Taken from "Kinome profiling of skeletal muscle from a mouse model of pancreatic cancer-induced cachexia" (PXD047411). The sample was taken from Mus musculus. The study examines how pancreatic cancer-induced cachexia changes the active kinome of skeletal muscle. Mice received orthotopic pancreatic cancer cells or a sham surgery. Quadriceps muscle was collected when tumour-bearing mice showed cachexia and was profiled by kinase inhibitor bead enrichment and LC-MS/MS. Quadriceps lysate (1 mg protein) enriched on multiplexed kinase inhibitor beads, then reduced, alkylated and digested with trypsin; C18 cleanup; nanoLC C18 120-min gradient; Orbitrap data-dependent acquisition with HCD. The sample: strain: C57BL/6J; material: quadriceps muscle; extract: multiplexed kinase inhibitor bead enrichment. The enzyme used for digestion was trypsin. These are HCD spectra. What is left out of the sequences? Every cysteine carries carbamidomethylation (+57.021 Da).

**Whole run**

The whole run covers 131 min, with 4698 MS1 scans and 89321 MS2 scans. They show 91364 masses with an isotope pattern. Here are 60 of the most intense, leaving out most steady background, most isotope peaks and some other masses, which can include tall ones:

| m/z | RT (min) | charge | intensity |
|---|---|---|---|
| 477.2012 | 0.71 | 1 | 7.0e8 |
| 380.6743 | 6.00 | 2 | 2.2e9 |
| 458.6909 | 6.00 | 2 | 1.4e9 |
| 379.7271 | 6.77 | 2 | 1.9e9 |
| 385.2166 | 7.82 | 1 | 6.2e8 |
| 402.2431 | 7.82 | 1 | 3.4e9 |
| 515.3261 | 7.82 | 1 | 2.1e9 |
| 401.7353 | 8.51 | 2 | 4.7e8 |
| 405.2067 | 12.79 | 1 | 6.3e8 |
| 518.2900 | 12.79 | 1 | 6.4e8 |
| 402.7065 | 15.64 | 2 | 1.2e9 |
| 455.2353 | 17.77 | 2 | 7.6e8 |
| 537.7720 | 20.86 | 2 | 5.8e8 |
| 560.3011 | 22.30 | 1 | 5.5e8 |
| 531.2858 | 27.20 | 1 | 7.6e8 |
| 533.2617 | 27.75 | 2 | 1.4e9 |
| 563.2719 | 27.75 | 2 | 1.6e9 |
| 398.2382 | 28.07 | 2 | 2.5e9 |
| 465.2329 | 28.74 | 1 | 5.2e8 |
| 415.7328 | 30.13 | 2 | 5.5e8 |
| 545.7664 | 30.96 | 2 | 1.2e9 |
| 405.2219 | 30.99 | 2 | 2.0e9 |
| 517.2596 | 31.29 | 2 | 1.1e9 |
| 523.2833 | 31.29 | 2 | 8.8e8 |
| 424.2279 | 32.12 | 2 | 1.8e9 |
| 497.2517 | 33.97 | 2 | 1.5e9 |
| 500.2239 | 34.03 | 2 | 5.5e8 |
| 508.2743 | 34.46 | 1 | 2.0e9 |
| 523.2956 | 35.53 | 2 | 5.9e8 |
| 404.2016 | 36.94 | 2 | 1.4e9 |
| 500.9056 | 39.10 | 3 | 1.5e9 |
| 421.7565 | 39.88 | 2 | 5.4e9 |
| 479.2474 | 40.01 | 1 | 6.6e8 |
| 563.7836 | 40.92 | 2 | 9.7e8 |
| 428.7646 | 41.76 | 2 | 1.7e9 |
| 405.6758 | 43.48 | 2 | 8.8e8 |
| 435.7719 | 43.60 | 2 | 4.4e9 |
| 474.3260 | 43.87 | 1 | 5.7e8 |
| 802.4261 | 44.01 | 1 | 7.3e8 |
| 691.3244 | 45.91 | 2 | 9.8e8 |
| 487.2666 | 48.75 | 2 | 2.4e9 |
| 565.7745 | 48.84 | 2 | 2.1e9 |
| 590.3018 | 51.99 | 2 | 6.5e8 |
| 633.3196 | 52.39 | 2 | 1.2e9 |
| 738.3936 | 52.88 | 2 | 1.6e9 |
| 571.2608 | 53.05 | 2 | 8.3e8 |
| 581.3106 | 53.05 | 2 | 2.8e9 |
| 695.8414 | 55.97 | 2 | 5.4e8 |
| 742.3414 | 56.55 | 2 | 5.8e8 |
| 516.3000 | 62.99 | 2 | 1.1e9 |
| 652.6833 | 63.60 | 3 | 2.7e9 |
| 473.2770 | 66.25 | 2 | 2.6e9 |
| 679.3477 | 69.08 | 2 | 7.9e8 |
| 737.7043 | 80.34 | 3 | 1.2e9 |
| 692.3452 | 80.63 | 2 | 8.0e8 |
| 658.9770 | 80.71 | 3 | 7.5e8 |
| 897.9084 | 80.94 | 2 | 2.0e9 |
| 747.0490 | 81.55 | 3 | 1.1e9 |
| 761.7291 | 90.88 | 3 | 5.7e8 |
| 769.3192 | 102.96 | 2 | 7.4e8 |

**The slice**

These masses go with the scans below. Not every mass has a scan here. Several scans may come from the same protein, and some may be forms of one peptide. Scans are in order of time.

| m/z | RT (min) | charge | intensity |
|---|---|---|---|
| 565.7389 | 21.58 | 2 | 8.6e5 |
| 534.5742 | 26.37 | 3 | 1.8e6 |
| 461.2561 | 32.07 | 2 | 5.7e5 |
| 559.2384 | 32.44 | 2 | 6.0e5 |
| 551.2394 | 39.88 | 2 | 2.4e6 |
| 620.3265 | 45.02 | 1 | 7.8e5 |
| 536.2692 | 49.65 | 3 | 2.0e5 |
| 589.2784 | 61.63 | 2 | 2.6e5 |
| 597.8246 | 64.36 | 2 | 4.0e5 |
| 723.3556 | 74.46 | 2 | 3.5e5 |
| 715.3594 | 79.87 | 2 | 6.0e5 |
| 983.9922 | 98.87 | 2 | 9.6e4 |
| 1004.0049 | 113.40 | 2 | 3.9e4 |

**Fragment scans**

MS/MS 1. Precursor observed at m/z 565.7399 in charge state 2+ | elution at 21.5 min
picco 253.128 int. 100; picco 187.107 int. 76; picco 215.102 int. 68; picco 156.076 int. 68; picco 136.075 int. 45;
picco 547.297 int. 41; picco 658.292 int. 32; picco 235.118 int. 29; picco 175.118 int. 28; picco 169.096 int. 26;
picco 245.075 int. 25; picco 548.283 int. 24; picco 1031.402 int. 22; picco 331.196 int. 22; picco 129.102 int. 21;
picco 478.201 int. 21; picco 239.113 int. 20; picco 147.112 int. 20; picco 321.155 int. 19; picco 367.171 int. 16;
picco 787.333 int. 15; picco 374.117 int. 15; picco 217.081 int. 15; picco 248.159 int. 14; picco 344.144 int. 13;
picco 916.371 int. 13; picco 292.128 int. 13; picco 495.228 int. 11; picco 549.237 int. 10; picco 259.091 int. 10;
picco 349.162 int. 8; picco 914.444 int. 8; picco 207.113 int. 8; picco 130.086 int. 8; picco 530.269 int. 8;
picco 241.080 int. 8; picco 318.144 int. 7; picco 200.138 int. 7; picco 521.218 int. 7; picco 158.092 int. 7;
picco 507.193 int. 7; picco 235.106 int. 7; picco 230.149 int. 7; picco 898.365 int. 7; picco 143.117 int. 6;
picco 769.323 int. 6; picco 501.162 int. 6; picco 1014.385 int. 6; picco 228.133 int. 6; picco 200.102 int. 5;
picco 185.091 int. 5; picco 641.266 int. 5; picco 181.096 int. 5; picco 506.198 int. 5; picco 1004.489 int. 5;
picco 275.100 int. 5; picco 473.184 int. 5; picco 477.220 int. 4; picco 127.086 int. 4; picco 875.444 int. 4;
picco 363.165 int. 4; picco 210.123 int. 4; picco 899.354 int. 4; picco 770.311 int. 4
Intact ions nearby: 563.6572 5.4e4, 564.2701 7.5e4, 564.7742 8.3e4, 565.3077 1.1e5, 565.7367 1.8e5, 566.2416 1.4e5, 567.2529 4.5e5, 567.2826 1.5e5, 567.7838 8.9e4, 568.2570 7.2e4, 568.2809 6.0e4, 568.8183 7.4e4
Best match: VDEEYQNPH - 99%
Peaks accounted for:
picco 253.128 int. 100 (y2); picco 187.107 int. 76 (a2); picco 215.102 int. 68 (b2); picco 156.076 int. 68 (y1); picco 136.075 int. 45 (Imm-Y);
picco 547.297 int. 41 (none); picco 658.292 int. 32 (y5); picco 235.118 int. 29 (y2-H2O); picco 175.118 int. 28 (none); picco 169.096 int. 26 (none);
picco 245.075 int. 25 (internal DE); picco 548.283 int. 24 (none); picco 1031.402 int. 22 (y8); picco 331.196 int. 22 (none); picco 129.102 int. 21 (none);
picco 478.201 int. 21 (y4-NH3); picco 239.113 int. 20 (none); picco 147.112 int. 20 (none); picco 321.155 int. 19 (none); picco 367.171 int. 16 (y3);
picco 787.333 int. 15 (y6); picco 374.117 int. 15 (internal DEE); picco 217.081 int. 15 (internal DE-CO); picco 248.159 int. 14 (none); picco 344.144 int. 13 (b3);
picco 916.371 int. 13 (y7); picco 292.128 int. 13 (internal YQ); picco 495.228 int. 11 (y4); picco 549.237 int. 10 (none); picco 259.091 int. 10 (internal EE);
picco 349.162 int. 8 (y3-H2O); picco 914.444 int. 8 (none); picco 207.113 int. 8 (none); picco 130.086 int. 8 (none); picco 530.269 int. 8 (none);
picco 241.080 int. 8 (internal EE-H2O); picco 318.144 int. 7 (none); picco 200.138 int. 7 (none); picco 521.218 int. 7 (none); picco 158.092 int. 7 (none);
picco 507.193 int. 7 (none); picco 235.106 int. 7 (none); picco 230.149 int. 7 (none); picco 898.365 int. 7 (y7-H2O); picco 143.117 int. 6 (none);
picco 769.323 int. 6 (y6-H2O); picco 501.162 int. 6 (none); picco 1014.385 int. 6 (none); picco 228.133 int. 6 (none); picco 200.102 int. 5 (none);
picco 185.091 int. 5 (none); picco 641.266 int. 5 (y5-NH3); picco 181.096 int. 5 (none); picco 506.198 int. 5 (none); picco 1004.489 int. 5 (none);
picco 275.100 int. 5 (none); picco 473.184 int. 5 (b4); picco 477.220 int. 4 (y4-H2O); picco 127.086 int. 4 (none); picco 875.444 int. 4 (none);
picco 363.165 int. 4 (none); picco 210.123 int. 4 (none); picco 899.354 int. 4 (y7-NH3); picco 770.311 int. 4 (y6-NH3)

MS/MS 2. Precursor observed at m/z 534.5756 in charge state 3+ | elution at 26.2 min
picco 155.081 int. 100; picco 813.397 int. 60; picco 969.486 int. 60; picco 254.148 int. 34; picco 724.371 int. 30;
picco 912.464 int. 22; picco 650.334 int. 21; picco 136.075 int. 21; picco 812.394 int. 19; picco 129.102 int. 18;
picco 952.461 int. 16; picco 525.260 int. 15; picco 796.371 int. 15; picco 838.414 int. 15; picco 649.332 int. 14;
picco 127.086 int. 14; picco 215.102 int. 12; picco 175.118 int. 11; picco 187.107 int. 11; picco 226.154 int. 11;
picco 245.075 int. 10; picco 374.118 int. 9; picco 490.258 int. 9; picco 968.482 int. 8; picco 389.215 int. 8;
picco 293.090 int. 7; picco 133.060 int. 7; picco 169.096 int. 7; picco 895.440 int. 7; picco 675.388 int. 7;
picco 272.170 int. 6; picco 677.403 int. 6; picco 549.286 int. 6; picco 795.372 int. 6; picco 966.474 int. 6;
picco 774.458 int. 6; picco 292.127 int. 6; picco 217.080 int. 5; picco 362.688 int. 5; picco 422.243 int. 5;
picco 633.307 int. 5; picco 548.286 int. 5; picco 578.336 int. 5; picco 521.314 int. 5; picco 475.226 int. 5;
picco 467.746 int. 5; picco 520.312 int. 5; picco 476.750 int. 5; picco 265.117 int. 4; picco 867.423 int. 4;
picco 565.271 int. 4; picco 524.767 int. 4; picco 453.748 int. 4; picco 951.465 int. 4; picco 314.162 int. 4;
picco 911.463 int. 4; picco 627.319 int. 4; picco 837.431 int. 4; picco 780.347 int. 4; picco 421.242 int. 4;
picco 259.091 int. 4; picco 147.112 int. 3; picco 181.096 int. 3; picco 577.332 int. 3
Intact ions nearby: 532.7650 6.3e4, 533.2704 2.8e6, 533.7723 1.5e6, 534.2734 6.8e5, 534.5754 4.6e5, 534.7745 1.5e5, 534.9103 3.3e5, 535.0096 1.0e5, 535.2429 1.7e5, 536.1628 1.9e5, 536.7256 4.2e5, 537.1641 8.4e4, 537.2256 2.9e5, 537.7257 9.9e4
Compared with scan 1, the neutral mass is about 471.24 Da heavier. Recurring here: scan 1's b2. Moved by the same mass: that scan's y1 to 627.319 (y5 here), y2 to 724.371 (y6 here), y3 to 838.414 (y7 here), y4 to 966.474 (y8 here).
Best match: VDEEYQNPHTVDR - 99%
Peaks accounted for:
picco 155.081 int. 100 (none); picco 813.397 int. 60 (none); picco 969.486 int. 60 (none); picco 254.148 int. 34 (none); picco 724.371 int. 30 (y6);
picco 912.464 int. 22 (none); picco 650.334 int. 21 (none); picco 136.075 int. 21 (Imm-Y); picco 812.394 int. 19 (none); picco 129.102 int. 18 (none);
picco 952.461 int. 16 (none); picco 525.260 int. 15 (none); picco 796.371 int. 15 (none); picco 838.414 int. 15 (y7); picco 649.332 int. 14 (none);
picco 127.086 int. 14 (none); picco 215.102 int. 12 (b2); picco 175.118 int. 11 (y1); picco 187.107 int. 11 (a2); picco 226.154 int. 11 (none);
picco 245.075 int. 10 (none); picco 374.118 int. 9 (none); picco 490.258 int. 9 (y4); picco 968.482 int. 8 (none); picco 389.215 int. 8 (y3);
picco 293.090 int. 7 (none); picco 133.060 int. 7 (none); picco 169.096 int. 7 (none); picco 895.440 int. 7 (none); picco 675.388 int. 7 (none);
picco 272.170 int. 6 (none); picco 677.403 int. 6 (none); picco 549.286 int. 6 (none); picco 795.372 int. 6 (none); picco 966.474 int. 6 (y8);
picco 774.458 int. 6 (none); picco 292.127 int. 6 (none); picco 217.080 int. 5 (none); picco 362.688 int. 5 (y6(2+)); picco 422.243 int. 5 (none);
picco 633.307 int. 5 (none); picco 548.286 int. 5 (none); picco 578.336 int. 5 (none); picco 521.314 int. 5 (none); picco 475.226 int. 5 (y8-NH3(2+));
picco 467.746 int. 5 (none); picco 520.312 int. 5 (none); picco 476.750 int. 5 (none); picco 265.117 int. 4 (none); picco 867.423 int. 4 (none);
picco 565.271 int. 4 (y9(2+)); picco 524.767 int. 4 (none); picco 453.748 int. 4 (none); picco 951.465 int. 4 (none); picco 314.162 int. 4 (y5(2+));
picco 911.463 int. 4 (none); picco 627.319 int. 4 (y5); picco 837.431 int. 4 (none); picco 780.347 int. 4 (none); picco 421.242 int. 4 (none);
picco 259.091 int. 4 (none); picco 147.112 int. 3 (none); picco 181.096 int. 3 (none); picco 577.332 int. 3 (none)

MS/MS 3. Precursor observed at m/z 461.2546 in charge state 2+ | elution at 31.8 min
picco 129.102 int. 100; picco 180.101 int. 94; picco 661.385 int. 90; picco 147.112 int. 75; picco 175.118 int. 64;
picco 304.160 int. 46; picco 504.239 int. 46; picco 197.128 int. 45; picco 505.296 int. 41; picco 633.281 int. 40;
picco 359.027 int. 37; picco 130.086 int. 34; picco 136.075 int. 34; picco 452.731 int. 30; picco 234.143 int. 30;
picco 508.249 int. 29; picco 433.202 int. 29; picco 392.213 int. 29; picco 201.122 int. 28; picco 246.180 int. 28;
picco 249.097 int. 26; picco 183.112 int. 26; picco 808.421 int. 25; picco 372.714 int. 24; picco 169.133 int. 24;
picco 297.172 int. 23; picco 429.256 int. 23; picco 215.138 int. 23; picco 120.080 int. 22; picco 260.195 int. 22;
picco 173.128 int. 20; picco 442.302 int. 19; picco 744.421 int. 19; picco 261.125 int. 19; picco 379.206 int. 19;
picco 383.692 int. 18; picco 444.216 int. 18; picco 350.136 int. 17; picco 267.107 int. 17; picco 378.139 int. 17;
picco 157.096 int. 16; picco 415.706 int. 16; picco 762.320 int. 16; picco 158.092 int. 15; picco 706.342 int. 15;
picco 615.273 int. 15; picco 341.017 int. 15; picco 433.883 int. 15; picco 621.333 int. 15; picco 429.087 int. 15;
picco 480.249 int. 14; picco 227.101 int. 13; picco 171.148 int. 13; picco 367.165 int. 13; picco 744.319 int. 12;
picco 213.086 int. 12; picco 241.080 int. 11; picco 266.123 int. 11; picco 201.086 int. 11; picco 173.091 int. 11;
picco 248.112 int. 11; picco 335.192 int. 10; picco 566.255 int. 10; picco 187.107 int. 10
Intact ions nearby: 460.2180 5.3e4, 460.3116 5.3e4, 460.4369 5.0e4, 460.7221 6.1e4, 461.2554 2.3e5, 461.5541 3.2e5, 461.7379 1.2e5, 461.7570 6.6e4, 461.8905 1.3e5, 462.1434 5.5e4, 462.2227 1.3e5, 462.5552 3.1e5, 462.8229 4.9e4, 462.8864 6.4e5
Best match: LM(ox)GVLGTSK - 99%
Peaks accounted for:
picco 129.102 int. 100 (y1-H2O); picco 180.101 int. 94 (none); picco 661.385 int. 90 (y7); picco 147.112 int. 75 (y1); picco 175.118 int. 64 (none);
picco 304.160 int. 46 (none); picco 504.239 int. 46 (none); picco 197.128 int. 45 (b2-CH4SO); picco 505.296 int. 41 (y5); picco 633.281 int. 40 (none);
picco 359.027 int. 37 (none); picco 130.086 int. 34 (y1-NH3); picco 136.075 int. 34 (none); picco 452.731 int. 30 (none); picco 234.143 int. 30 (y2);
picco 508.249 int. 29 (none); picco 433.202 int. 29 (none); picco 392.213 int. 29 (y4); picco 201.122 int. 28 (none); picco 246.180 int. 28 (none);
picco 249.097 int. 26 (none); picco 183.112 int. 26 (none); picco 808.421 int. 25 (y8); picco 372.714 int. 24 (none); picco 169.133 int. 24 (none);
picco 297.172 int. 23 (none); picco 429.256 int. 23 (precursor-CH4SO(2+)); picco 215.138 int. 23 (none); picco 120.080 int. 22 (none); picco 260.195 int. 22 (none);
picco 173.128 int. 20 (none); picco 442.302 int. 19 (none); picco 744.421 int. 19 (y8-CH4SO); picco 261.125 int. 19 (b2); picco 379.206 int. 19 (none);
picco 383.692 int. 18 (none); picco 444.216 int. 18 (none); picco 350.136 int. 17 (none); picco 267.107 int. 17 (none); picco 378.139 int. 17 (none);
picco 157.096 int. 16 (none); picco 415.706 int. 16 (none); picco 762.320 int. 16 (none); picco 158.092 int. 15 (none); picco 706.342 int. 15 (none);
picco 615.273 int. 15 (none); picco 341.017 int. 15 (none); picco 433.883 int. 15 (none); picco 621.333 int. 15 (none); picco 429.087 int. 15 (none);
picco 480.249 int. 14 (none); picco 227.101 int. 13 (none); picco 171.148 int. 13 (none); picco 367.165 int. 13 (none); picco 744.319 int. 12 (none);
picco 213.086 int. 12 (none); picco 241.080 int. 11 (none); picco 266.123 int. 11 (none); picco 201.086 int. 11 (none); picco 173.091 int. 11 (none);
picco 248.112 int. 11 (none); picco 335.192 int. 10 (y3); picco 566.255 int. 10 (none); picco 187.107 int. 10 (none)
Likely also present: IQHELEEAEER, charge 3, m/z 461.55; its peaks: 175.118 y1 | 304.160 y2 | 379.206 b3 | 433.202 y3 | 504.239 y4 | 508.249 b4 | 621.333 b5 | 633.281 y5 | 762.320 y6

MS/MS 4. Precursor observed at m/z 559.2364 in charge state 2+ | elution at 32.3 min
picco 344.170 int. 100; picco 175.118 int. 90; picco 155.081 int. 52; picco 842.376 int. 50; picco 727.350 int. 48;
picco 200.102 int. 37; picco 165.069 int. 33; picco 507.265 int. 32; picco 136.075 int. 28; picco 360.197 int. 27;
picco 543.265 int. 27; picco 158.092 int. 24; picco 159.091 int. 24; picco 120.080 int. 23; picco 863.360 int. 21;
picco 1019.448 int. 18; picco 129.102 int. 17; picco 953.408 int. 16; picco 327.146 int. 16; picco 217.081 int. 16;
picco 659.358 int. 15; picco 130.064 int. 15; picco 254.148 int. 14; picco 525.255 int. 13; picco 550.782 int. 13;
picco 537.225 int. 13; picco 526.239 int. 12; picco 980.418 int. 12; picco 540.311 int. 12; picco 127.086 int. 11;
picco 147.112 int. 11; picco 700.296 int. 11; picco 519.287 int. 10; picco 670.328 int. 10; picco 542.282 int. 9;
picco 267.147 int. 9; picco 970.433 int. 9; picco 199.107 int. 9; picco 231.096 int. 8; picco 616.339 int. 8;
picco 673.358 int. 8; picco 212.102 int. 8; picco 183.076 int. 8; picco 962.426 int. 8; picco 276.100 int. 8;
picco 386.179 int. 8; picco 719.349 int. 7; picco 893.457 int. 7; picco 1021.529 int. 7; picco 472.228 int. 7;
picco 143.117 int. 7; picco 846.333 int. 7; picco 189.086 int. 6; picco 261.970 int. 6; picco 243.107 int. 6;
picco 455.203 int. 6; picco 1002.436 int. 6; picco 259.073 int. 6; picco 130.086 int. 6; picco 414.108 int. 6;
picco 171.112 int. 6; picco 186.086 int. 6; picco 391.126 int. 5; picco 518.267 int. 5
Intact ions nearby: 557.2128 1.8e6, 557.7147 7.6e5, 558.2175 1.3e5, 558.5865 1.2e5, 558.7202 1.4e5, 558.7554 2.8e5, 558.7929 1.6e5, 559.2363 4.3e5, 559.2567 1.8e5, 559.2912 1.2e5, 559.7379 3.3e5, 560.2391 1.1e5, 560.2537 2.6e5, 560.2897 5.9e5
Best match: M(ox)QDGYFGGAR - 99%
Peaks accounted for:
picco 344.170 int. 100 (none); picco 175.118 int. 90 (y1); picco 155.081 int. 52 (none); picco 842.376 int. 50 (y8); picco 727.350 int. 48 (y7);
picco 200.102 int. 37 (none); picco 165.069 int. 33 (none); picco 507.265 int. 32 (y5); picco 136.075 int. 28 (Imm-Y); picco 360.197 int. 27 (y4);
picco 543.265 int. 27 (none); picco 158.092 int. 24 (y1-NH3); picco 159.091 int. 24 (none); picco 120.080 int. 23 (Imm-F); picco 863.360 int. 21 (none);
picco 1019.448 int. 18 (none); picco 129.102 int. 17 (none); picco 953.408 int. 16 (y9-NH3); picco 327.146 int. 16 (none); picco 217.081 int. 16 (none);
picco 659.358 int. 15 (none); picco 130.064 int. 15 (none); picco 254.148 int. 14 (none); picco 525.255 int. 13 (none); picco 550.782 int. 13 (none);
picco 537.225 int. 13 (none); picco 526.239 int. 12 (none); picco 980.418 int. 12 (none); picco 540.311 int. 12 (none); picco 127.086 int. 11 (none);
picco 147.112 int. 11 (none); picco 700.296 int. 11 (none); picco 519.287 int. 10 (none); picco 670.328 int. 10 (y6); picco 542.282 int. 9 (none);
picco 267.147 int. 9 (none); picco 970.433 int. 9 (y9); picco 199.107 int. 9 (none); picco 231.096 int. 8 (none); picco 616.339 int. 8 (none);
picco 673.358 int. 8 (none); picco 212.102 int. 8 (b2-CH4SO); picco 183.076 int. 8 (none); picco 962.426 int. 8 (none); picco 276.100 int. 8 (b2);
picco 386.179 int. 8 (none); picco 719.349 int. 7 (none); picco 893.457 int. 7 (none); picco 1021.529 int. 7 (none); picco 472.228 int. 7 (none);
picco 143.117 int. 7 (none); picco 846.333 int. 7 (none); picco 189.086 int. 6 (none); picco 261.970 int. 6 (none); picco 243.107 int. 6 (none);
picco 455.203 int. 6 (none); picco 1002.436 int. 6 (none); picco 259.073 int. 6 (b2-NH3); picco 130.086 int. 6 (none); picco 414.108 int. 6 (none);
picco 171.112 int. 6 (none); picco 186.086 int. 6 (internal GGA); picco 391.126 int. 5 (b3); picco 518.267 int. 5 (none)

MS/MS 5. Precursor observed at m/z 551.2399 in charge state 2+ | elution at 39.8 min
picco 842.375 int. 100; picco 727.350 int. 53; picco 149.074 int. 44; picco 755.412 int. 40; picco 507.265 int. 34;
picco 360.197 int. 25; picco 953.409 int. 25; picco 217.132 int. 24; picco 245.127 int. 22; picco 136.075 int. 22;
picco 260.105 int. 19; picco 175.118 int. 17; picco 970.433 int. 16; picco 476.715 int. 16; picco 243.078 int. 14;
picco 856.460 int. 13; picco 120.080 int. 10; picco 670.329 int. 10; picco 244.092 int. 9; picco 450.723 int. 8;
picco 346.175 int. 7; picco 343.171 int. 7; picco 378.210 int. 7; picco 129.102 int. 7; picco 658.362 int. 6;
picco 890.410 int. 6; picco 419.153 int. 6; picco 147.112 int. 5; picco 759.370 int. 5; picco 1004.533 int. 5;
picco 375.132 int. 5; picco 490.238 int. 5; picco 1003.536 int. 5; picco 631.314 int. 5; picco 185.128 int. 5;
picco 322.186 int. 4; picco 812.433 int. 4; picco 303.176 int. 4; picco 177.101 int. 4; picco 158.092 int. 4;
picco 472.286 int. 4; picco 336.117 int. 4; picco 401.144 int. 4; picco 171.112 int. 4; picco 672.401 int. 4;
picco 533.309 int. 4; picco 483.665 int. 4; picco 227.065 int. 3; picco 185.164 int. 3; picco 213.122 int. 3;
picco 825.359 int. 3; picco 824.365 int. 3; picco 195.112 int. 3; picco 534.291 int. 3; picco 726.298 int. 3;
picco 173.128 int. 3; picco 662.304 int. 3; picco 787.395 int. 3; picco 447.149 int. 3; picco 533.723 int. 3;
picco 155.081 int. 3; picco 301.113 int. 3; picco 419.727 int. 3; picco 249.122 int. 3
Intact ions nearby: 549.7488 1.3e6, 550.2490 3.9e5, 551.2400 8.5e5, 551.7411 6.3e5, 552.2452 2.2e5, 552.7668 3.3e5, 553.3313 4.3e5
Compared with scan 4, this peptide measures about 15.99 Da lighter. Shared peaks include that scan's y1, y4, y5, y6, y7, y8 and y9. Moved by the same mass: that scan's b2 to 260.105, b3 to 375.132.
Best match: MQDGYFGGAR - 99%
Peaks accounted for:
picco 842.375 int. 100 (y8); picco 727.350 int. 53 (y7); picco 149.074 int. 44 (none); picco 755.412 int. 40 (none); picco 507.265 int. 34 (y5);
picco 360.197 int. 25 (y4); picco 953.409 int. 25 (y9-NH3); picco 217.132 int. 24 (none); picco 245.127 int. 22 (none); picco 136.075 int. 22 (Imm-Y);
picco 260.105 int. 19 (b2); picco 175.118 int. 17 (y1); picco 970.433 int. 16 (y9); picco 476.715 int. 16 (y9-H2O(2+)); picco 243.078 int. 14 (b2-NH3);
picco 856.460 int. 13 (none); picco 120.080 int. 10 (Imm-F); picco 670.329 int. 10 (y6); picco 244.092 int. 9 (internal QD); picco 450.723 int. 8 (none);
picco 346.175 int. 7 (none); picco 343.171 int. 7 (y4-NH3); picco 378.210 int. 7 (none); picco 129.102 int. 7 (none); picco 658.362 int. 6 (none);
picco 890.410 int. 6 (none); picco 419.153 int. 6 (none); picco 147.112 int. 5 (none); picco 759.370 int. 5 (none); picco 1004.533 int. 5 (none);
picco 375.132 int. 5 (b3); picco 490.238 int. 5 (y5-NH3); picco 1003.536 int. 5 (none); picco 631.314 int. 5 (none); picco 185.128 int. 5 (none);
picco 322.186 int. 4 (none); picco 812.433 int. 4 (none); picco 303.176 int. 4 (y3); picco 177.101 int. 4 (none); picco 158.092 int. 4 (y1-NH3);
picco 472.286 int. 4 (none); picco 336.117 int. 4 (internal DGY); picco 401.144 int. 4 (none); picco 171.112 int. 4 (none); picco 672.401 int. 4 (none);
picco 533.309 int. 4 (none); picco 483.665 int. 4 (none); picco 227.065 int. 3 (none); picco 185.164 int. 3 (none); picco 213.122 int. 3 (none);
picco 825.359 int. 3 (none); picco 824.365 int. 3 (y8-H2O); picco 195.112 int. 3 (none); picco 534.291 int. 3 (none); picco 726.298 int. 3 (none);
picco 173.128 int. 3 (none); picco 662.304 int. 3 (none); picco 787.395 int. 3 (none); picco 447.149 int. 3 (none); picco 533.723 int. 3 (none);
picco 155.081 int. 3 (none); picco 301.113 int. 3 (internal QDG); picco 419.727 int. 3 (none); picco 249.122 int. 3 (none)

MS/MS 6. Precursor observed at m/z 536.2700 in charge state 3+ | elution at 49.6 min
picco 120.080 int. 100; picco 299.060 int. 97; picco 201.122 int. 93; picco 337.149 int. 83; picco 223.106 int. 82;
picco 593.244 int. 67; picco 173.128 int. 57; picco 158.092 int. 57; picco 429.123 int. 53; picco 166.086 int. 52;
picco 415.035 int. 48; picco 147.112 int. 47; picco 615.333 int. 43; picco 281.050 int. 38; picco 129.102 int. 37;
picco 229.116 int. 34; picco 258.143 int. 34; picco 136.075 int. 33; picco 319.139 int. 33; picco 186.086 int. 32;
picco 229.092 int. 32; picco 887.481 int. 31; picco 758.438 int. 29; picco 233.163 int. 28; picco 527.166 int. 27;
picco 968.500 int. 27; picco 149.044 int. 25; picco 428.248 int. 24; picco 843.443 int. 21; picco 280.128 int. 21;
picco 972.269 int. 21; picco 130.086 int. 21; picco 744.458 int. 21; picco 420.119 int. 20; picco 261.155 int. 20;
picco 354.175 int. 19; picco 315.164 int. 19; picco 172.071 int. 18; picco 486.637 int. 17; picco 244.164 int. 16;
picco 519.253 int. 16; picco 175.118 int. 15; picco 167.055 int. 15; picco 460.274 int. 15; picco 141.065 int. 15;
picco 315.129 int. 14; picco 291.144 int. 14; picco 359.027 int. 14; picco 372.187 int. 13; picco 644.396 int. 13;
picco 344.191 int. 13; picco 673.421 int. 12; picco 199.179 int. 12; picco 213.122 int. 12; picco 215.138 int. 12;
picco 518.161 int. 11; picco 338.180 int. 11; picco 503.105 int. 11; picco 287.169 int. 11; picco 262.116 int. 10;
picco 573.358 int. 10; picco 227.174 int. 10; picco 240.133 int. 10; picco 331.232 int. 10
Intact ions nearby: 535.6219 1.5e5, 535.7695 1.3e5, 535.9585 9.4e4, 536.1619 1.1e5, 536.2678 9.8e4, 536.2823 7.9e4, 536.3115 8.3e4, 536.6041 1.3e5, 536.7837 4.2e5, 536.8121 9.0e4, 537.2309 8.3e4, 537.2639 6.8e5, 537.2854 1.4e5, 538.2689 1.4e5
Best match: ILSHIYSSLGCNSR - 60%
Peaks accounted for:
picco 120.080 int. 100 (none); picco 299.060 int. 97 (none); picco 201.122 int. 93 (none); picco 337.149 int. 83 (none); picco 223.106 int. 82 (none);
picco 593.244 int. 67 (y5); picco 173.128 int. 57 (none); picco 158.092 int. 57 (y1-NH3); picco 429.123 int. 53 (none); picco 166.086 int. 52 (none);
picco 415.035 int. 48 (none); picco 147.112 int. 47 (none); picco 615.333 int. 43 (none); picco 281.050 int. 38 (none); picco 129.102 int. 37 (none);
picco 229.116 int. 34 (none); picco 258.143 int. 34 (none); picco 136.075 int. 33 (Imm-Y); picco 319.139 int. 33 (none); picco 186.086 int. 32 (none);
picco 229.092 int. 32 (none); picco 887.481 int. 31 (none); picco 758.438 int. 29 (none); picco 233.163 int. 28 (none); picco 527.166 int. 27 (none);
picco 968.500 int. 27 (none); picco 149.044 int. 25 (none); picco 428.248 int. 24 (none); picco 843.443 int. 21 (none); picco 280.128 int. 21 (none);
picco 972.269 int. 21 (none); picco 130.086 int. 21 (none); picco 744.458 int. 21 (none); picco 420.119 int. 20 (none); picco 261.155 int. 20 (none);
picco 354.175 int. 19 (none); picco 315.164 int. 19 (none); picco 172.071 int. 18 (none); picco 486.637 int. 17 (none); picco 244.164 int. 16 (none);
picco 519.253 int. 16 (none); picco 175.118 int. 15 (y1); picco 167.055 int. 15 (none); picco 460.274 int. 15 (none); picco 141.065 int. 15 (none);
picco 315.129 int. 14 (none); picco 291.144 int. 14 (none); picco 359.027 int. 14 (none); picco 372.187 int. 13 (none); picco 644.396 int. 13 (none);
picco 344.191 int. 13 (none); picco 673.421 int. 12 (none); picco 199.179 int. 12 (a2); picco 213.122 int. 12 (none); picco 215.138 int. 12 (none);
picco 518.161 int. 11 (none); picco 338.180 int. 11 (none); picco 503.105 int. 11 (none); picco 287.169 int. 11 (none); picco 262.116 int. 10 (none);
picco 573.358 int. 10 (none); picco 227.174 int. 10 (b2); picco 240.133 int. 10 (none); picco 331.232 int. 10 (none)
Likely also present: NAENAIEALK, charge 2, m/z 536.78; its peaks: 147.112 y1 | 186.086 b2 | 315.129 b3 | 331.232 y3 | 460.274 y4 | 573.358 y5 | 644.396 y6 | 758.438 y7 | 887.481 y8

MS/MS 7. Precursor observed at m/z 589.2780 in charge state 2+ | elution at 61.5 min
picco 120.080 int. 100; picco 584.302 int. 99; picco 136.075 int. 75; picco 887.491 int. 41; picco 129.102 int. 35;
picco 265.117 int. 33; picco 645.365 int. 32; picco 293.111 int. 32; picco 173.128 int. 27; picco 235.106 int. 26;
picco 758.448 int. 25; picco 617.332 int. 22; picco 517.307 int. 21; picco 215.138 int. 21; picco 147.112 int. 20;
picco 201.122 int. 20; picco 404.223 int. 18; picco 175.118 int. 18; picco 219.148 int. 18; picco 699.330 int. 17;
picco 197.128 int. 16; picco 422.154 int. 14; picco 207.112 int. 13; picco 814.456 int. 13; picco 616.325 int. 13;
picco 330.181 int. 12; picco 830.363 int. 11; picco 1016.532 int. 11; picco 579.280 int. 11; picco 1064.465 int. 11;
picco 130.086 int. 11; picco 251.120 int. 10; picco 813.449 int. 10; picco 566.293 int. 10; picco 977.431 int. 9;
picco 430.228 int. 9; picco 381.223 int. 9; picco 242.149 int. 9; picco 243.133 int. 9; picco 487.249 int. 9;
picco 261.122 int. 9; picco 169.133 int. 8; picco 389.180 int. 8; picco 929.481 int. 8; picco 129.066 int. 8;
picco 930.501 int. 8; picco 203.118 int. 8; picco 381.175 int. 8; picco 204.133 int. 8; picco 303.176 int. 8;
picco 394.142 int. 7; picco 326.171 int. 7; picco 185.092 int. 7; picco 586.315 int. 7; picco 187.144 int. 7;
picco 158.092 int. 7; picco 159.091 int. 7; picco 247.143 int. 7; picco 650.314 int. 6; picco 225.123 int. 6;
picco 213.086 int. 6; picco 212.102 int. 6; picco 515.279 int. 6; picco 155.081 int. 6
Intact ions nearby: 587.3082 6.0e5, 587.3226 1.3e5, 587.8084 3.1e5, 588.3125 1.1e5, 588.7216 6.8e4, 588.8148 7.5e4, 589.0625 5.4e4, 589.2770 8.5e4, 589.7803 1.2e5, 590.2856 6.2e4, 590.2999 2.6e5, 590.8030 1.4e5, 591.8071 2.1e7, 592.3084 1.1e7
Best match: LSFMDPGPEGK - 99%
Peaks accounted for:
picco 120.080 int. 100 (Imm-F); picco 584.302 int. 99 (y6); picco 136.075 int. 75 (none); picco 887.491 int. 41 (none); picco 129.102 int. 35 (y1-H2O);
picco 265.117 int. 33 (none); picco 645.365 int. 32 (none); picco 293.111 int. 32 (none); picco 173.128 int. 27 (a2); picco 235.106 int. 26 (none);
picco 758.448 int. 25 (none); picco 617.332 int. 22 (none); picco 517.307 int. 21 (none); picco 215.138 int. 21 (none); picco 147.112 int. 20 (y1);
picco 201.122 int. 20 (b2); picco 404.223 int. 18 (none); picco 175.118 int. 18 (none); picco 219.148 int. 18 (none); picco 699.330 int. 17 (y7);
picco 197.128 int. 16 (none); picco 422.154 int. 14 (none); picco 207.112 int. 13 (none); picco 814.456 int. 13 (none); picco 616.325 int. 13 (none);
picco 330.181 int. 12 (b3-H2O); picco 830.363 int. 11 (y8); picco 1016.532 int. 11 (none); picco 579.280 int. 11 (none); picco 1064.465 int. 11 (y10);
picco 130.086 int. 11 (y1-NH3); picco 251.120 int. 10 (none); picco 813.449 int. 10 (none); picco 566.293 int. 10 (y6-H2O); picco 977.431 int. 9 (y9);
picco 430.228 int. 9 (y4); picco 381.223 int. 9 (none); picco 242.149 int. 9 (none); picco 243.133 int. 9 (none); picco 487.249 int. 9 (y5);
picco 261.122 int. 9 (none); picco 169.133 int. 8 (none); picco 389.180 int. 8 (none); picco 929.481 int. 8 (none); picco 129.066 int. 8 (none);
picco 930.501 int. 8 (none); picco 203.118 int. 8 (none); picco 381.175 int. 8 (internal PGPE); picco 204.133 int. 8 (y2); picco 303.176 int. 8 (none);
picco 394.142 int. 7 (internal FMD); picco 326.171 int. 7 (none); picco 185.092 int. 7 (none); picco 586.315 int. 7 (none); picco 187.144 int. 7 (none);
picco 158.092 int. 7 (none); picco 159.091 int. 7 (none); picco 247.143 int. 7 (none); picco 650.314 int. 6 (none); picco 225.123 int. 6 (none);
picco 213.086 int. 6 (none); picco 212.102 int. 6 (none); picco 515.279 int. 6 (none); picco 155.081 int. 6 (none)

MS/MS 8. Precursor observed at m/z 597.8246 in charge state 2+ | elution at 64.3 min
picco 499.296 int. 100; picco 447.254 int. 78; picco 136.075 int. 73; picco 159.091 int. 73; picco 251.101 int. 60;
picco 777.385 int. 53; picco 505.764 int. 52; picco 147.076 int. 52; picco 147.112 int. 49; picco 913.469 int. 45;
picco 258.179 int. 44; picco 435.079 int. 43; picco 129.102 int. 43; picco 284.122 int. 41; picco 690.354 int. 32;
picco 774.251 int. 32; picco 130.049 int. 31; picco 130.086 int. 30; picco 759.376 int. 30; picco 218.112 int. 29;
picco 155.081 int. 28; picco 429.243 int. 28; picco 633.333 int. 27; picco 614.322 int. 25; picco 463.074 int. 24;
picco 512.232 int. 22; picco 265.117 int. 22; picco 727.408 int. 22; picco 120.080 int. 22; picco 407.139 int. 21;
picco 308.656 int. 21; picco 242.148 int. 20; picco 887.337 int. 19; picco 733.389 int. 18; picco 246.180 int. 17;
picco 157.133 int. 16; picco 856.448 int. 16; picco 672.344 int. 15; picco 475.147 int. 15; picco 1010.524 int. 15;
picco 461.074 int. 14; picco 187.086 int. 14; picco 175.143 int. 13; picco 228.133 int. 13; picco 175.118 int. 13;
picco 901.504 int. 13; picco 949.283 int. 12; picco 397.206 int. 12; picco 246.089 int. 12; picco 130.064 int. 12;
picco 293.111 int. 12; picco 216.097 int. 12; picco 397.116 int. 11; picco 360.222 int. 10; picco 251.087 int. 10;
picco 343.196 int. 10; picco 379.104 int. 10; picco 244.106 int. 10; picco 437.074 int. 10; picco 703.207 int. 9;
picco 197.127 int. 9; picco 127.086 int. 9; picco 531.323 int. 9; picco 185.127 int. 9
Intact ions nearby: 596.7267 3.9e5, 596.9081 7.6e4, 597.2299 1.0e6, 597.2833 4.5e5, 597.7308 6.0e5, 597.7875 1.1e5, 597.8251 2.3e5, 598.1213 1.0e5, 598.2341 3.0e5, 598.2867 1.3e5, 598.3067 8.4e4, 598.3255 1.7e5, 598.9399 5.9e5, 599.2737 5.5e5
Best match: LAPGEIDPLNR - 99%
Peaks accounted for:
picco 499.296 int. 100 (y4); picco 447.254 int. 78 (none); picco 136.075 int. 73 (none); picco 159.091 int. 73 (none); picco 251.101 int. 60 (none);
picco 777.385 int. 53 (none); picco 505.764 int. 52 (y9(2+)); picco 147.076 int. 52 (none); picco 147.112 int. 49 (none); picco 913.469 int. 45 (y8);
picco 258.179 int. 44 (none); picco 435.079 int. 43 (none); picco 129.102 int. 43 (none); picco 284.122 int. 41 (none); picco 690.354 int. 32 (none);
picco 774.251 int. 32 (none); picco 130.049 int. 31 (none); picco 130.086 int. 30 (none); picco 759.376 int. 30 (none); picco 218.112 int. 29 (none);
picco 155.081 int. 28 (none); picco 429.243 int. 28 (none); picco 633.333 int. 27 (none); picco 614.322 int. 25 (y5); picco 463.074 int. 24 (none);
picco 512.232 int. 22 (none); picco 265.117 int. 22 (none); picco 727.408 int. 22 (y6); picco 120.080 int. 22 (none); picco 407.139 int. 21 (none);
picco 308.656 int. 21 (none); picco 242.148 int. 20 (none); picco 887.337 int. 19 (none); picco 733.389 int. 18 (none); picco 246.180 int. 17 (none);
picco 157.133 int. 16 (a2); picco 856.448 int. 16 (y7); picco 672.344 int. 15 (none); picco 475.147 int. 15 (none); picco 1010.524 int. 15 (y9);
picco 461.074 int. 14 (none); picco 187.086 int. 14 (none); picco 175.143 int. 13 (none); picco 228.133 int. 13 (none); picco 175.118 int. 13 (y1);
picco 901.504 int. 13 (none); picco 949.283 int. 12 (none); picco 397.206 int. 12 (none); picco 246.089 int. 12 (none); picco 130.064 int. 12 (none);
picco 293.111 int. 12 (none); picco 216.097 int. 12 (none); picco 397.116 int. 11 (none); picco 360.222 int. 10 (none); picco 251.087 int. 10 (none);
picco 343.196 int. 10 (none); picco 379.104 int. 10 (none); picco 244.106 int. 10 (none); picco 437.074 int. 10 (none); picco 703.207 int. 9 (none);
picco 197.127 int. 9 (none); picco 127.086 int. 9 (none); picco 531.323 int. 9 (none); picco 185.127 int. 9 (b2)

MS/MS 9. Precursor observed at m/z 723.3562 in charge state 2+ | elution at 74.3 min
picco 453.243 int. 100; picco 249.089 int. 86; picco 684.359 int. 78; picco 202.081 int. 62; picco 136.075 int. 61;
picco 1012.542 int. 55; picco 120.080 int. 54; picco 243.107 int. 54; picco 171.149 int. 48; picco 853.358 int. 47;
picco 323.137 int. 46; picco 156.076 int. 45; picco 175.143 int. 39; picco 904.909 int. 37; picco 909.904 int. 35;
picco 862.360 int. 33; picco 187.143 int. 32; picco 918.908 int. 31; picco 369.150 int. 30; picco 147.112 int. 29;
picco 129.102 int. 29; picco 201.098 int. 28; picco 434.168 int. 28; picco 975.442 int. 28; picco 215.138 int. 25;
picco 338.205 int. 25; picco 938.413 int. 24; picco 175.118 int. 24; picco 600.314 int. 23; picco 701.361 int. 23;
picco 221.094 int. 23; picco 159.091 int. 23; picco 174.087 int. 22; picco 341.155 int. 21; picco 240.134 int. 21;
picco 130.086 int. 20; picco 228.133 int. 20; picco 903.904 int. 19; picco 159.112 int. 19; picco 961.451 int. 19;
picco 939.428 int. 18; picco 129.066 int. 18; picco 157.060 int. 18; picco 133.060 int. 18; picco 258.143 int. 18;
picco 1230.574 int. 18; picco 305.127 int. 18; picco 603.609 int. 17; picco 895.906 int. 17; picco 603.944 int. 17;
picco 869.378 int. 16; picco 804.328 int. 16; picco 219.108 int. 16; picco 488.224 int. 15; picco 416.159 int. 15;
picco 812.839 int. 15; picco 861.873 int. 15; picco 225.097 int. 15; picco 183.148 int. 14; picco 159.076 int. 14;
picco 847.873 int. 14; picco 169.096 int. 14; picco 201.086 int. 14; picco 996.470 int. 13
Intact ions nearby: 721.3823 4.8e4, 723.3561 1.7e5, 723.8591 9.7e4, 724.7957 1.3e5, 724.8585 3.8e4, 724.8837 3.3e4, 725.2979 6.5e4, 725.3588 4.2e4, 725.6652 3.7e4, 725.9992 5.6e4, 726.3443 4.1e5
Best match: M(ox)TGQPTITFPISH - 99%
Peaks accounted for:
picco 453.243 int. 100 (y4); picco 249.089 int. 86 (b2); picco 684.359 int. 78 (none); picco 202.081 int. 62 (none); picco 136.075 int. 61 (none);
picco 1012.542 int. 55 (y9); picco 120.080 int. 54 (Imm-F); picco 243.107 int. 54 (y2); picco 171.149 int. 48 (none); picco 853.358 int. 47 (none);
picco 323.137 int. 46 (none); picco 156.076 int. 45 (y1); picco 175.143 int. 39 (none); picco 904.909 int. 37 (none); picco 909.904 int. 35 (none);
picco 862.360 int. 33 (none); picco 187.143 int. 32 (none); picco 918.908 int. 31 (none); picco 369.150 int. 30 (none); picco 147.112 int. 29 (none);
picco 129.102 int. 29 (none); picco 201.098 int. 28 (none); picco 434.168 int. 28 (b4); picco 975.442 int. 28 (none); picco 215.138 int. 25 (none);
picco 338.205 int. 25 (none); picco 938.413 int. 24 (none); picco 175.118 int. 24 (none); picco 600.314 int. 23 (y5); picco 701.361 int. 23 (y6);
picco 221.094 int. 23 (a2); picco 159.091 int. 23 (none); picco 174.087 int. 22 (none); picco 341.155 int. 21 (none); picco 240.134 int. 21 (none);
picco 130.086 int. 20 (none); picco 228.133 int. 20 (none); picco 903.904 int. 19 (none); picco 159.112 int. 19 (none); picco 961.451 int. 19 (none);
picco 939.428 int. 18 (none); picco 129.066 int. 18 (none); picco 157.060 int. 18 (none); picco 133.060 int. 18 (none); picco 258.143 int. 18 (none);
picco 1230.574 int. 18 (none); picco 305.127 int. 18 (none); picco 603.609 int. 17 (none); picco 895.906 int. 17 (none); picco 603.944 int. 17 (none);
picco 869.378 int. 16 (none); picco 804.328 int. 16 (none); picco 219.108 int. 16 (none); picco 488.224 int. 15 (none); picco 416.159 int. 15 (b4-H2O);
picco 812.839 int. 15 (none); picco 861.873 int. 15 (none); picco 225.097 int. 15 (y2-H2O); picco 183.148 int. 14 (none); picco 159.076 int. 14 (none);
picco 847.873 int. 14 (none); picco 169.096 int. 14 (none); picco 201.086 int. 14 (none); picco 996.470 int. 13 (none)

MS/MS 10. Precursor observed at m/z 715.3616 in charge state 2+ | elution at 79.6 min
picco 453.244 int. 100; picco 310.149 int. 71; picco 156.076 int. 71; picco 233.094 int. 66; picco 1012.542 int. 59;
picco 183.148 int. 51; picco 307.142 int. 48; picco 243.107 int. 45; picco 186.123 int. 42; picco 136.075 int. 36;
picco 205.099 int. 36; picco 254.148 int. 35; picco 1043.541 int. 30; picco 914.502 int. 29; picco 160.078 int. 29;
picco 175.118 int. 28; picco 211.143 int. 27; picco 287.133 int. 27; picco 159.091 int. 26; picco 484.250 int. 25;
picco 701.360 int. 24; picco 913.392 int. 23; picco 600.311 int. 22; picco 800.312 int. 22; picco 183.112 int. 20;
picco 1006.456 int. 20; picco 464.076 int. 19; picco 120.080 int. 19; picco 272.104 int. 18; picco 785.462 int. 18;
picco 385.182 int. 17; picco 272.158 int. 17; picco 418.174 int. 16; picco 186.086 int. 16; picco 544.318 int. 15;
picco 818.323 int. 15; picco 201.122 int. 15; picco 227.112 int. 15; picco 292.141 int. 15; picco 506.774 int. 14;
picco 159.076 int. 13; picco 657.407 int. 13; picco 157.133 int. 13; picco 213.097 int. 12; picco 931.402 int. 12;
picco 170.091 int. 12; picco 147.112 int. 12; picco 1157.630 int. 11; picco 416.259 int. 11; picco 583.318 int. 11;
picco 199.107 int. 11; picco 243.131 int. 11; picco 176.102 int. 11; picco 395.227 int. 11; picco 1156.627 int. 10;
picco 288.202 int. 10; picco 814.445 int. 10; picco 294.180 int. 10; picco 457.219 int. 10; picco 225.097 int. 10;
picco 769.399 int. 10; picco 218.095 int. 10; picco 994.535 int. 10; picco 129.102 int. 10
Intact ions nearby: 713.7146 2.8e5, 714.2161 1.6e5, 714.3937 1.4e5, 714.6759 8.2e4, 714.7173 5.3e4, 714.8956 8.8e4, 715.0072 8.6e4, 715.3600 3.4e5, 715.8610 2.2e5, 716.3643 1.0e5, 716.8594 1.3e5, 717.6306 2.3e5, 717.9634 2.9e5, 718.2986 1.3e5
Relative to scan 9, the neutral mass is about 15.99 Da lighter. Shared peaks include scan 9's y1, y2, y4, y5, y6 and y9. Moved by the same mass: that scan's b2 to 233.094, b4 to 418.174.
Best match: MTGQPTITFPISH - 99%
Peaks accounted for:
picco 453.244 int. 100 (y4); picco 310.149 int. 71 (none); picco 156.076 int. 71 (y1); picco 233.094 int. 66 (b2); picco 1012.542 int. 59 (y9);
picco 183.148 int. 51 (none); picco 307.142 int. 48 (none); picco 243.107 int. 45 (y2); picco 186.123 int. 42 (none); picco 136.075 int. 36 (none);
picco 205.099 int. 36 (a2); picco 254.148 int. 35 (none); picco 1043.541 int. 30 (none); picco 914.502 int. 29 (none); picco 160.078 int. 29 (none);
picco 175.118 int. 28 (none); picco 211.143 int. 27 (none); picco 287.133 int. 27 (internal TGQ); picco 159.091 int. 26 (none); picco 484.250 int. 25 (none);
picco 701.360 int. 24 (y6); picco 913.392 int. 23 (none); picco 600.311 int. 22 (y5); picco 800.312 int. 22 (none); picco 183.112 int. 20 (none);
picco 1006.456 int. 20 (none); picco 464.076 int. 19 (none); picco 120.080 int. 19 (Imm-F); picco 272.104 int. 18 (b3-H2O); picco 785.462 int. 18 (none);
picco 385.182 int. 17 (none); picco 272.158 int. 17 (none); picco 418.174 int. 16 (b4); picco 186.086 int. 16 (none); picco 544.318 int. 15 (none);
picco 818.323 int. 15 (none); picco 201.122 int. 15 (none); picco 227.112 int. 15 (none); picco 292.141 int. 15 (none); picco 506.774 int. 14 (y9(2+));
picco 159.076 int. 13 (none); picco 657.407 int. 13 (none); picco 157.133 int. 13 (none); picco 213.097 int. 12 (none); picco 931.402 int. 12 (none);
picco 170.091 int. 12 (none); picco 147.112 int. 12 (none); picco 1157.630 int. 11 (none); picco 416.259 int. 11 (none); picco 583.318 int. 11 (none);
picco 199.107 int. 11 (none); picco 243.131 int. 11 (none); picco 176.102 int. 11 (none); picco 395.227 int. 11 (none); picco 1156.627 int. 10 (none);
picco 288.202 int. 10 (none); picco 814.445 int. 10 (y7); picco 294.180 int. 10 (none); picco 457.219 int. 10 (none); picco 225.097 int. 10 (y2-H2O);
picco 769.399 int. 10 (none); picco 218.095 int. 10 (none); picco 994.535 int. 10 (y9-H2O); picco 129.102 int. 10 (none)

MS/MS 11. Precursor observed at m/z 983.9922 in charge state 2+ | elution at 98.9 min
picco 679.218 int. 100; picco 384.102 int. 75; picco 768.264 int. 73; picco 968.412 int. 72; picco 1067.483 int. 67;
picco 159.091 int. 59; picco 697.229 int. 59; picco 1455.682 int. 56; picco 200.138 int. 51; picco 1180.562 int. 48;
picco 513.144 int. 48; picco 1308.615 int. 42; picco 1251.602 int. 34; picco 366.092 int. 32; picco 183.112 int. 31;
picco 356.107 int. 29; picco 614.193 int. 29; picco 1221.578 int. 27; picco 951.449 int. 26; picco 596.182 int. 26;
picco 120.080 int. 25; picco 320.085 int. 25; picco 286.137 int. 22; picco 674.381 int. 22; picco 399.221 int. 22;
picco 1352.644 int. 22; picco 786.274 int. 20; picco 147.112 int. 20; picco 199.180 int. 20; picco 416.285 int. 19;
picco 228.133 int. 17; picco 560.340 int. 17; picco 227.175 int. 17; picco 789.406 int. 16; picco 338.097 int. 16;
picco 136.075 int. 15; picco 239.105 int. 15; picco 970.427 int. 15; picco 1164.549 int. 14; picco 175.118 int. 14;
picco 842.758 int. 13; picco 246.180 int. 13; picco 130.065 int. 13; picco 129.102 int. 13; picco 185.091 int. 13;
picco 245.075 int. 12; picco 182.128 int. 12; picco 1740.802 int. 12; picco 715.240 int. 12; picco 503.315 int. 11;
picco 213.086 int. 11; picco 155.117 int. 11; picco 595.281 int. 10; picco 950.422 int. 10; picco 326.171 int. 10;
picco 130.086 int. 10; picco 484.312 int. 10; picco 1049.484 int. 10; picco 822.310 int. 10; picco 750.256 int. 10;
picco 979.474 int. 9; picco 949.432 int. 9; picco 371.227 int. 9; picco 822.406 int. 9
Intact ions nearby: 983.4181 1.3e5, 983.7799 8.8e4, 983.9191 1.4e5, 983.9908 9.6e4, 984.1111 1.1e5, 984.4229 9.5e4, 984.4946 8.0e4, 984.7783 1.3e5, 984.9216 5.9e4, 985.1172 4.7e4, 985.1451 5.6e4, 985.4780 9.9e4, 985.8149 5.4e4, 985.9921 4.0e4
Best match: ILDGIFSGNVEQVQEYR - 99%
Peaks accounted for:
picco 679.218 int. 100 (none); picco 384.102 int. 75 (none); picco 768.264 int. 73 (none); picco 968.412 int. 72 (none); picco 1067.483 int. 67 (none);
picco 159.091 int. 59 (none); picco 697.229 int. 59 (none); picco 1455.682 int. 56 (y12); picco 200.138 int. 51 (none); picco 1180.562 int. 48 (none);
picco 513.144 int. 48 (none); picco 1308.615 int. 42 (y11); picco 1251.602 int. 34 (none); picco 366.092 int. 32 (none); picco 183.112 int. 31 (none);
picco 356.107 int. 29 (none); picco 614.193 int. 29 (none); picco 1221.578 int. 27 (y10); picco 951.449 int. 26 (y7); picco 596.182 int. 26 (none);
picco 120.080 int. 25 (Imm-F); picco 320.085 int. 25 (none); picco 286.137 int. 22 (none); picco 674.381 int. 22 (none); picco 399.221 int. 22 (b4);
picco 1352.644 int. 22 (none); picco 786.274 int. 20 (none); picco 147.112 int. 20 (none); picco 199.180 int. 20 (a2); picco 416.285 int. 19 (none);
picco 228.133 int. 17 (none); picco 560.340 int. 17 (none); picco 227.175 int. 17 (b2); picco 789.406 int. 16 (none); picco 338.097 int. 16 (none);
picco 136.075 int. 15 (Imm-Y); picco 239.105 int. 15 (none); picco 970.427 int. 15 (none); picco 1164.549 int. 14 (y9); picco 175.118 int. 14 (y1);
picco 842.758 int. 13 (none); picco 246.180 int. 13 (none); picco 130.065 int. 13 (none); picco 129.102 int. 13 (none); picco 185.091 int. 13 (none);
picco 245.075 int. 12 (none); picco 182.128 int. 12 (none); picco 1740.802 int. 12 (y15); picco 715.240 int. 12 (none); picco 503.315 int. 11 (none);
picco 213.086 int. 11 (none); picco 155.117 int. 11 (none); picco 595.281 int. 10 (y4); picco 950.422 int. 10 (none); picco 326.171 int. 10 (none);
picco 130.086 int. 10 (none); picco 484.312 int. 10 (none); picco 1049.484 int. 10 (none); picco 822.310 int. 10 (none); picco 750.256 int. 10 (none);
picco 979.474 int. 9 (none); picco 949.432 int. 9 (none); picco 371.227 int. 9 (a4); picco 822.406 int. 9 (y6)

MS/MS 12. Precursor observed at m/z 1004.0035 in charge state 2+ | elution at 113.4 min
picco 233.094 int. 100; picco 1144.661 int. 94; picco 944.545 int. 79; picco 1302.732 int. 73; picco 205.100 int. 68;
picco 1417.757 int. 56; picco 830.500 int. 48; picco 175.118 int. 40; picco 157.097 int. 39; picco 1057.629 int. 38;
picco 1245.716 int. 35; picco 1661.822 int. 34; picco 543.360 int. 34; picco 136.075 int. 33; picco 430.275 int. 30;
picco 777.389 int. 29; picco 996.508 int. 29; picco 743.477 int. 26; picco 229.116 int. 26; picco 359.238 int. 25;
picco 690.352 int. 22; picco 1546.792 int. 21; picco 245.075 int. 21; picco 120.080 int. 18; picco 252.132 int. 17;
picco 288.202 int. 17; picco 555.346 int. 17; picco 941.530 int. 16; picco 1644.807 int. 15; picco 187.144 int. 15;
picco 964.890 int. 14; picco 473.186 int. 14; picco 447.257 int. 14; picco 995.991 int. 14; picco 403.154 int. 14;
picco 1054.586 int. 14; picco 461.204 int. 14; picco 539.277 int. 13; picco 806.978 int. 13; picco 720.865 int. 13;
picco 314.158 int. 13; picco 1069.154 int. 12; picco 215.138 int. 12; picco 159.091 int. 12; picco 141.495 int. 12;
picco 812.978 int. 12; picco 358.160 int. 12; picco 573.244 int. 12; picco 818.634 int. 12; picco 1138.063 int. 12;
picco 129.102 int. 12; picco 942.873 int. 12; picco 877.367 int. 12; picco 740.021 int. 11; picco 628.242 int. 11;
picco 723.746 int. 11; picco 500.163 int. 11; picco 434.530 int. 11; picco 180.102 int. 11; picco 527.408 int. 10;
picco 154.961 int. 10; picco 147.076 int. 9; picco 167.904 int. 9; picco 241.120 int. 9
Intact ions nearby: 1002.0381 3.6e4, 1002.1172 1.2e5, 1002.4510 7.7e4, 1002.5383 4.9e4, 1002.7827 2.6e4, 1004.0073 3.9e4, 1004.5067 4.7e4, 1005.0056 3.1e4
Best match: TMLDEDGTSLNSSILAALR - 99%
Peaks accounted for:
picco 233.094 int. 100 (b2); picco 1144.661 int. 94 (y11); picco 944.545 int. 79 (y9); picco 1302.732 int. 73 (y13); picco 205.100 int. 68 (a2);
picco 1417.757 int. 56 (y14); picco 830.500 int. 48 (y8); picco 175.118 int. 40 (y1); picco 157.097 int. 39 (none); picco 1057.629 int. 38 (y10);
picco 1245.716 int. 35 (y12); picco 1661.822 int. 34 (y16); picco 543.360 int. 34 (y5); picco 136.075 int. 33 (none); picco 430.275 int. 30 (y4);
picco 777.389 int. 29 (none); picco 996.508 int. 29 (none); picco 743.477 int. 26 (y7); picco 229.116 int. 26 (internal LD); picco 359.238 int. 25 (y3);
picco 690.352 int. 22 (none); picco 1546.792 int. 21 (y15); picco 245.075 int. 21 (internal DE); picco 120.080 int. 18 (none); picco 252.132 int. 17 (none);
picco 288.202 int. 17 (y2); picco 555.346 int. 17 (none); picco 941.530 int. 16 (none); picco 1644.807 int. 15 (y16-NH3); picco 187.144 int. 15 (none);
picco 964.890 int. 14 (none); picco 473.186 int. 14 (internal LDED); picco 447.257 int. 14 (none); picco 995.991 int. 14 (none); picco 403.154 int. 14 (none);
picco 1054.586 int. 14 (none); picco 461.204 int. 14 (b4); picco 539.277 int. 13 (none); picco 806.978 int. 13 (none); picco 720.865 int. 13 (none);
picco 314.158 int. 13 (none); picco 1069.154 int. 12 (none); picco 215.138 int. 12 (none); picco 159.091 int. 12 (none); picco 141.495 int. 12 (none);
picco 812.978 int. 12 (none); picco 358.160 int. 12 (internal LDE); picco 573.244 int. 12 (none); picco 818.634 int. 12 (none); picco 1138.063 int. 12 (none);
picco 129.102 int. 12 (none); picco 942.873 int. 12 (none); picco 877.367 int. 12 (none); picco 740.021 int. 11 (none); picco 628.242 int. 11 (none);
picco 723.746 int. 11 (none); picco 500.163 int. 11 (none); picco 434.530 int. 11 (none); picco 180.102 int. 11 (none); picco 527.408 int. 10 (none);
picco 154.961 int. 10 (none); picco 147.076 int. 9 (none); picco 167.904 int. 9 (none); picco 241.120 int. 9 (none)

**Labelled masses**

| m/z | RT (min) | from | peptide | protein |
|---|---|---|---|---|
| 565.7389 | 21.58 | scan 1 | VDEEYQNPH | Phka1 |
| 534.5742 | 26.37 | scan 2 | VDEEYQNPHTVDR | Phka1 |
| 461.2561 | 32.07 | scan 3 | LM(ox)GVLGTSK | Phka1 |
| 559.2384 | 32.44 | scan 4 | M(ox)QDGYFGGAR | Phka1 |
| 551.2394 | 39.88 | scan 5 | MQDGYFGGAR | Phka1 |
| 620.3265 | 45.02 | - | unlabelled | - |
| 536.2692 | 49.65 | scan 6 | ILSHIYSSLGCNSR (uncertain) | Phka1, if the peptide is right |
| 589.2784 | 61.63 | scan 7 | LSFMDPGPEGK | Phka1 |
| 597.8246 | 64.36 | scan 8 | LAPGEIDPLNR | Phka1 |
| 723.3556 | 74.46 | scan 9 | M(ox)TGQPTITFPISH | Phka1 |
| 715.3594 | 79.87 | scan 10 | MTGQPTITFPISH | Phka1 |
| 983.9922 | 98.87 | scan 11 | ILDGIFSGNVEQVQEYR | Phka1 |
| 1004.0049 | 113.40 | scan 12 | TMLDEDGTSLNSSILAALR | Phka1 |

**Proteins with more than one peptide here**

- Scans 1, 2, 3, 4, 5, 7, 8, 9, 10, 11 and 12: 9 peptides of Phosphorylase b kinase regulatory subunit alpha, skeletal muscle isoform (Phka1, P18826). These scans cover residues 336-352, 380-392, 418-428, 501-509, 556-587, 589-598 and 616-626 of its 1241 residues. Scan 6 may belong here too.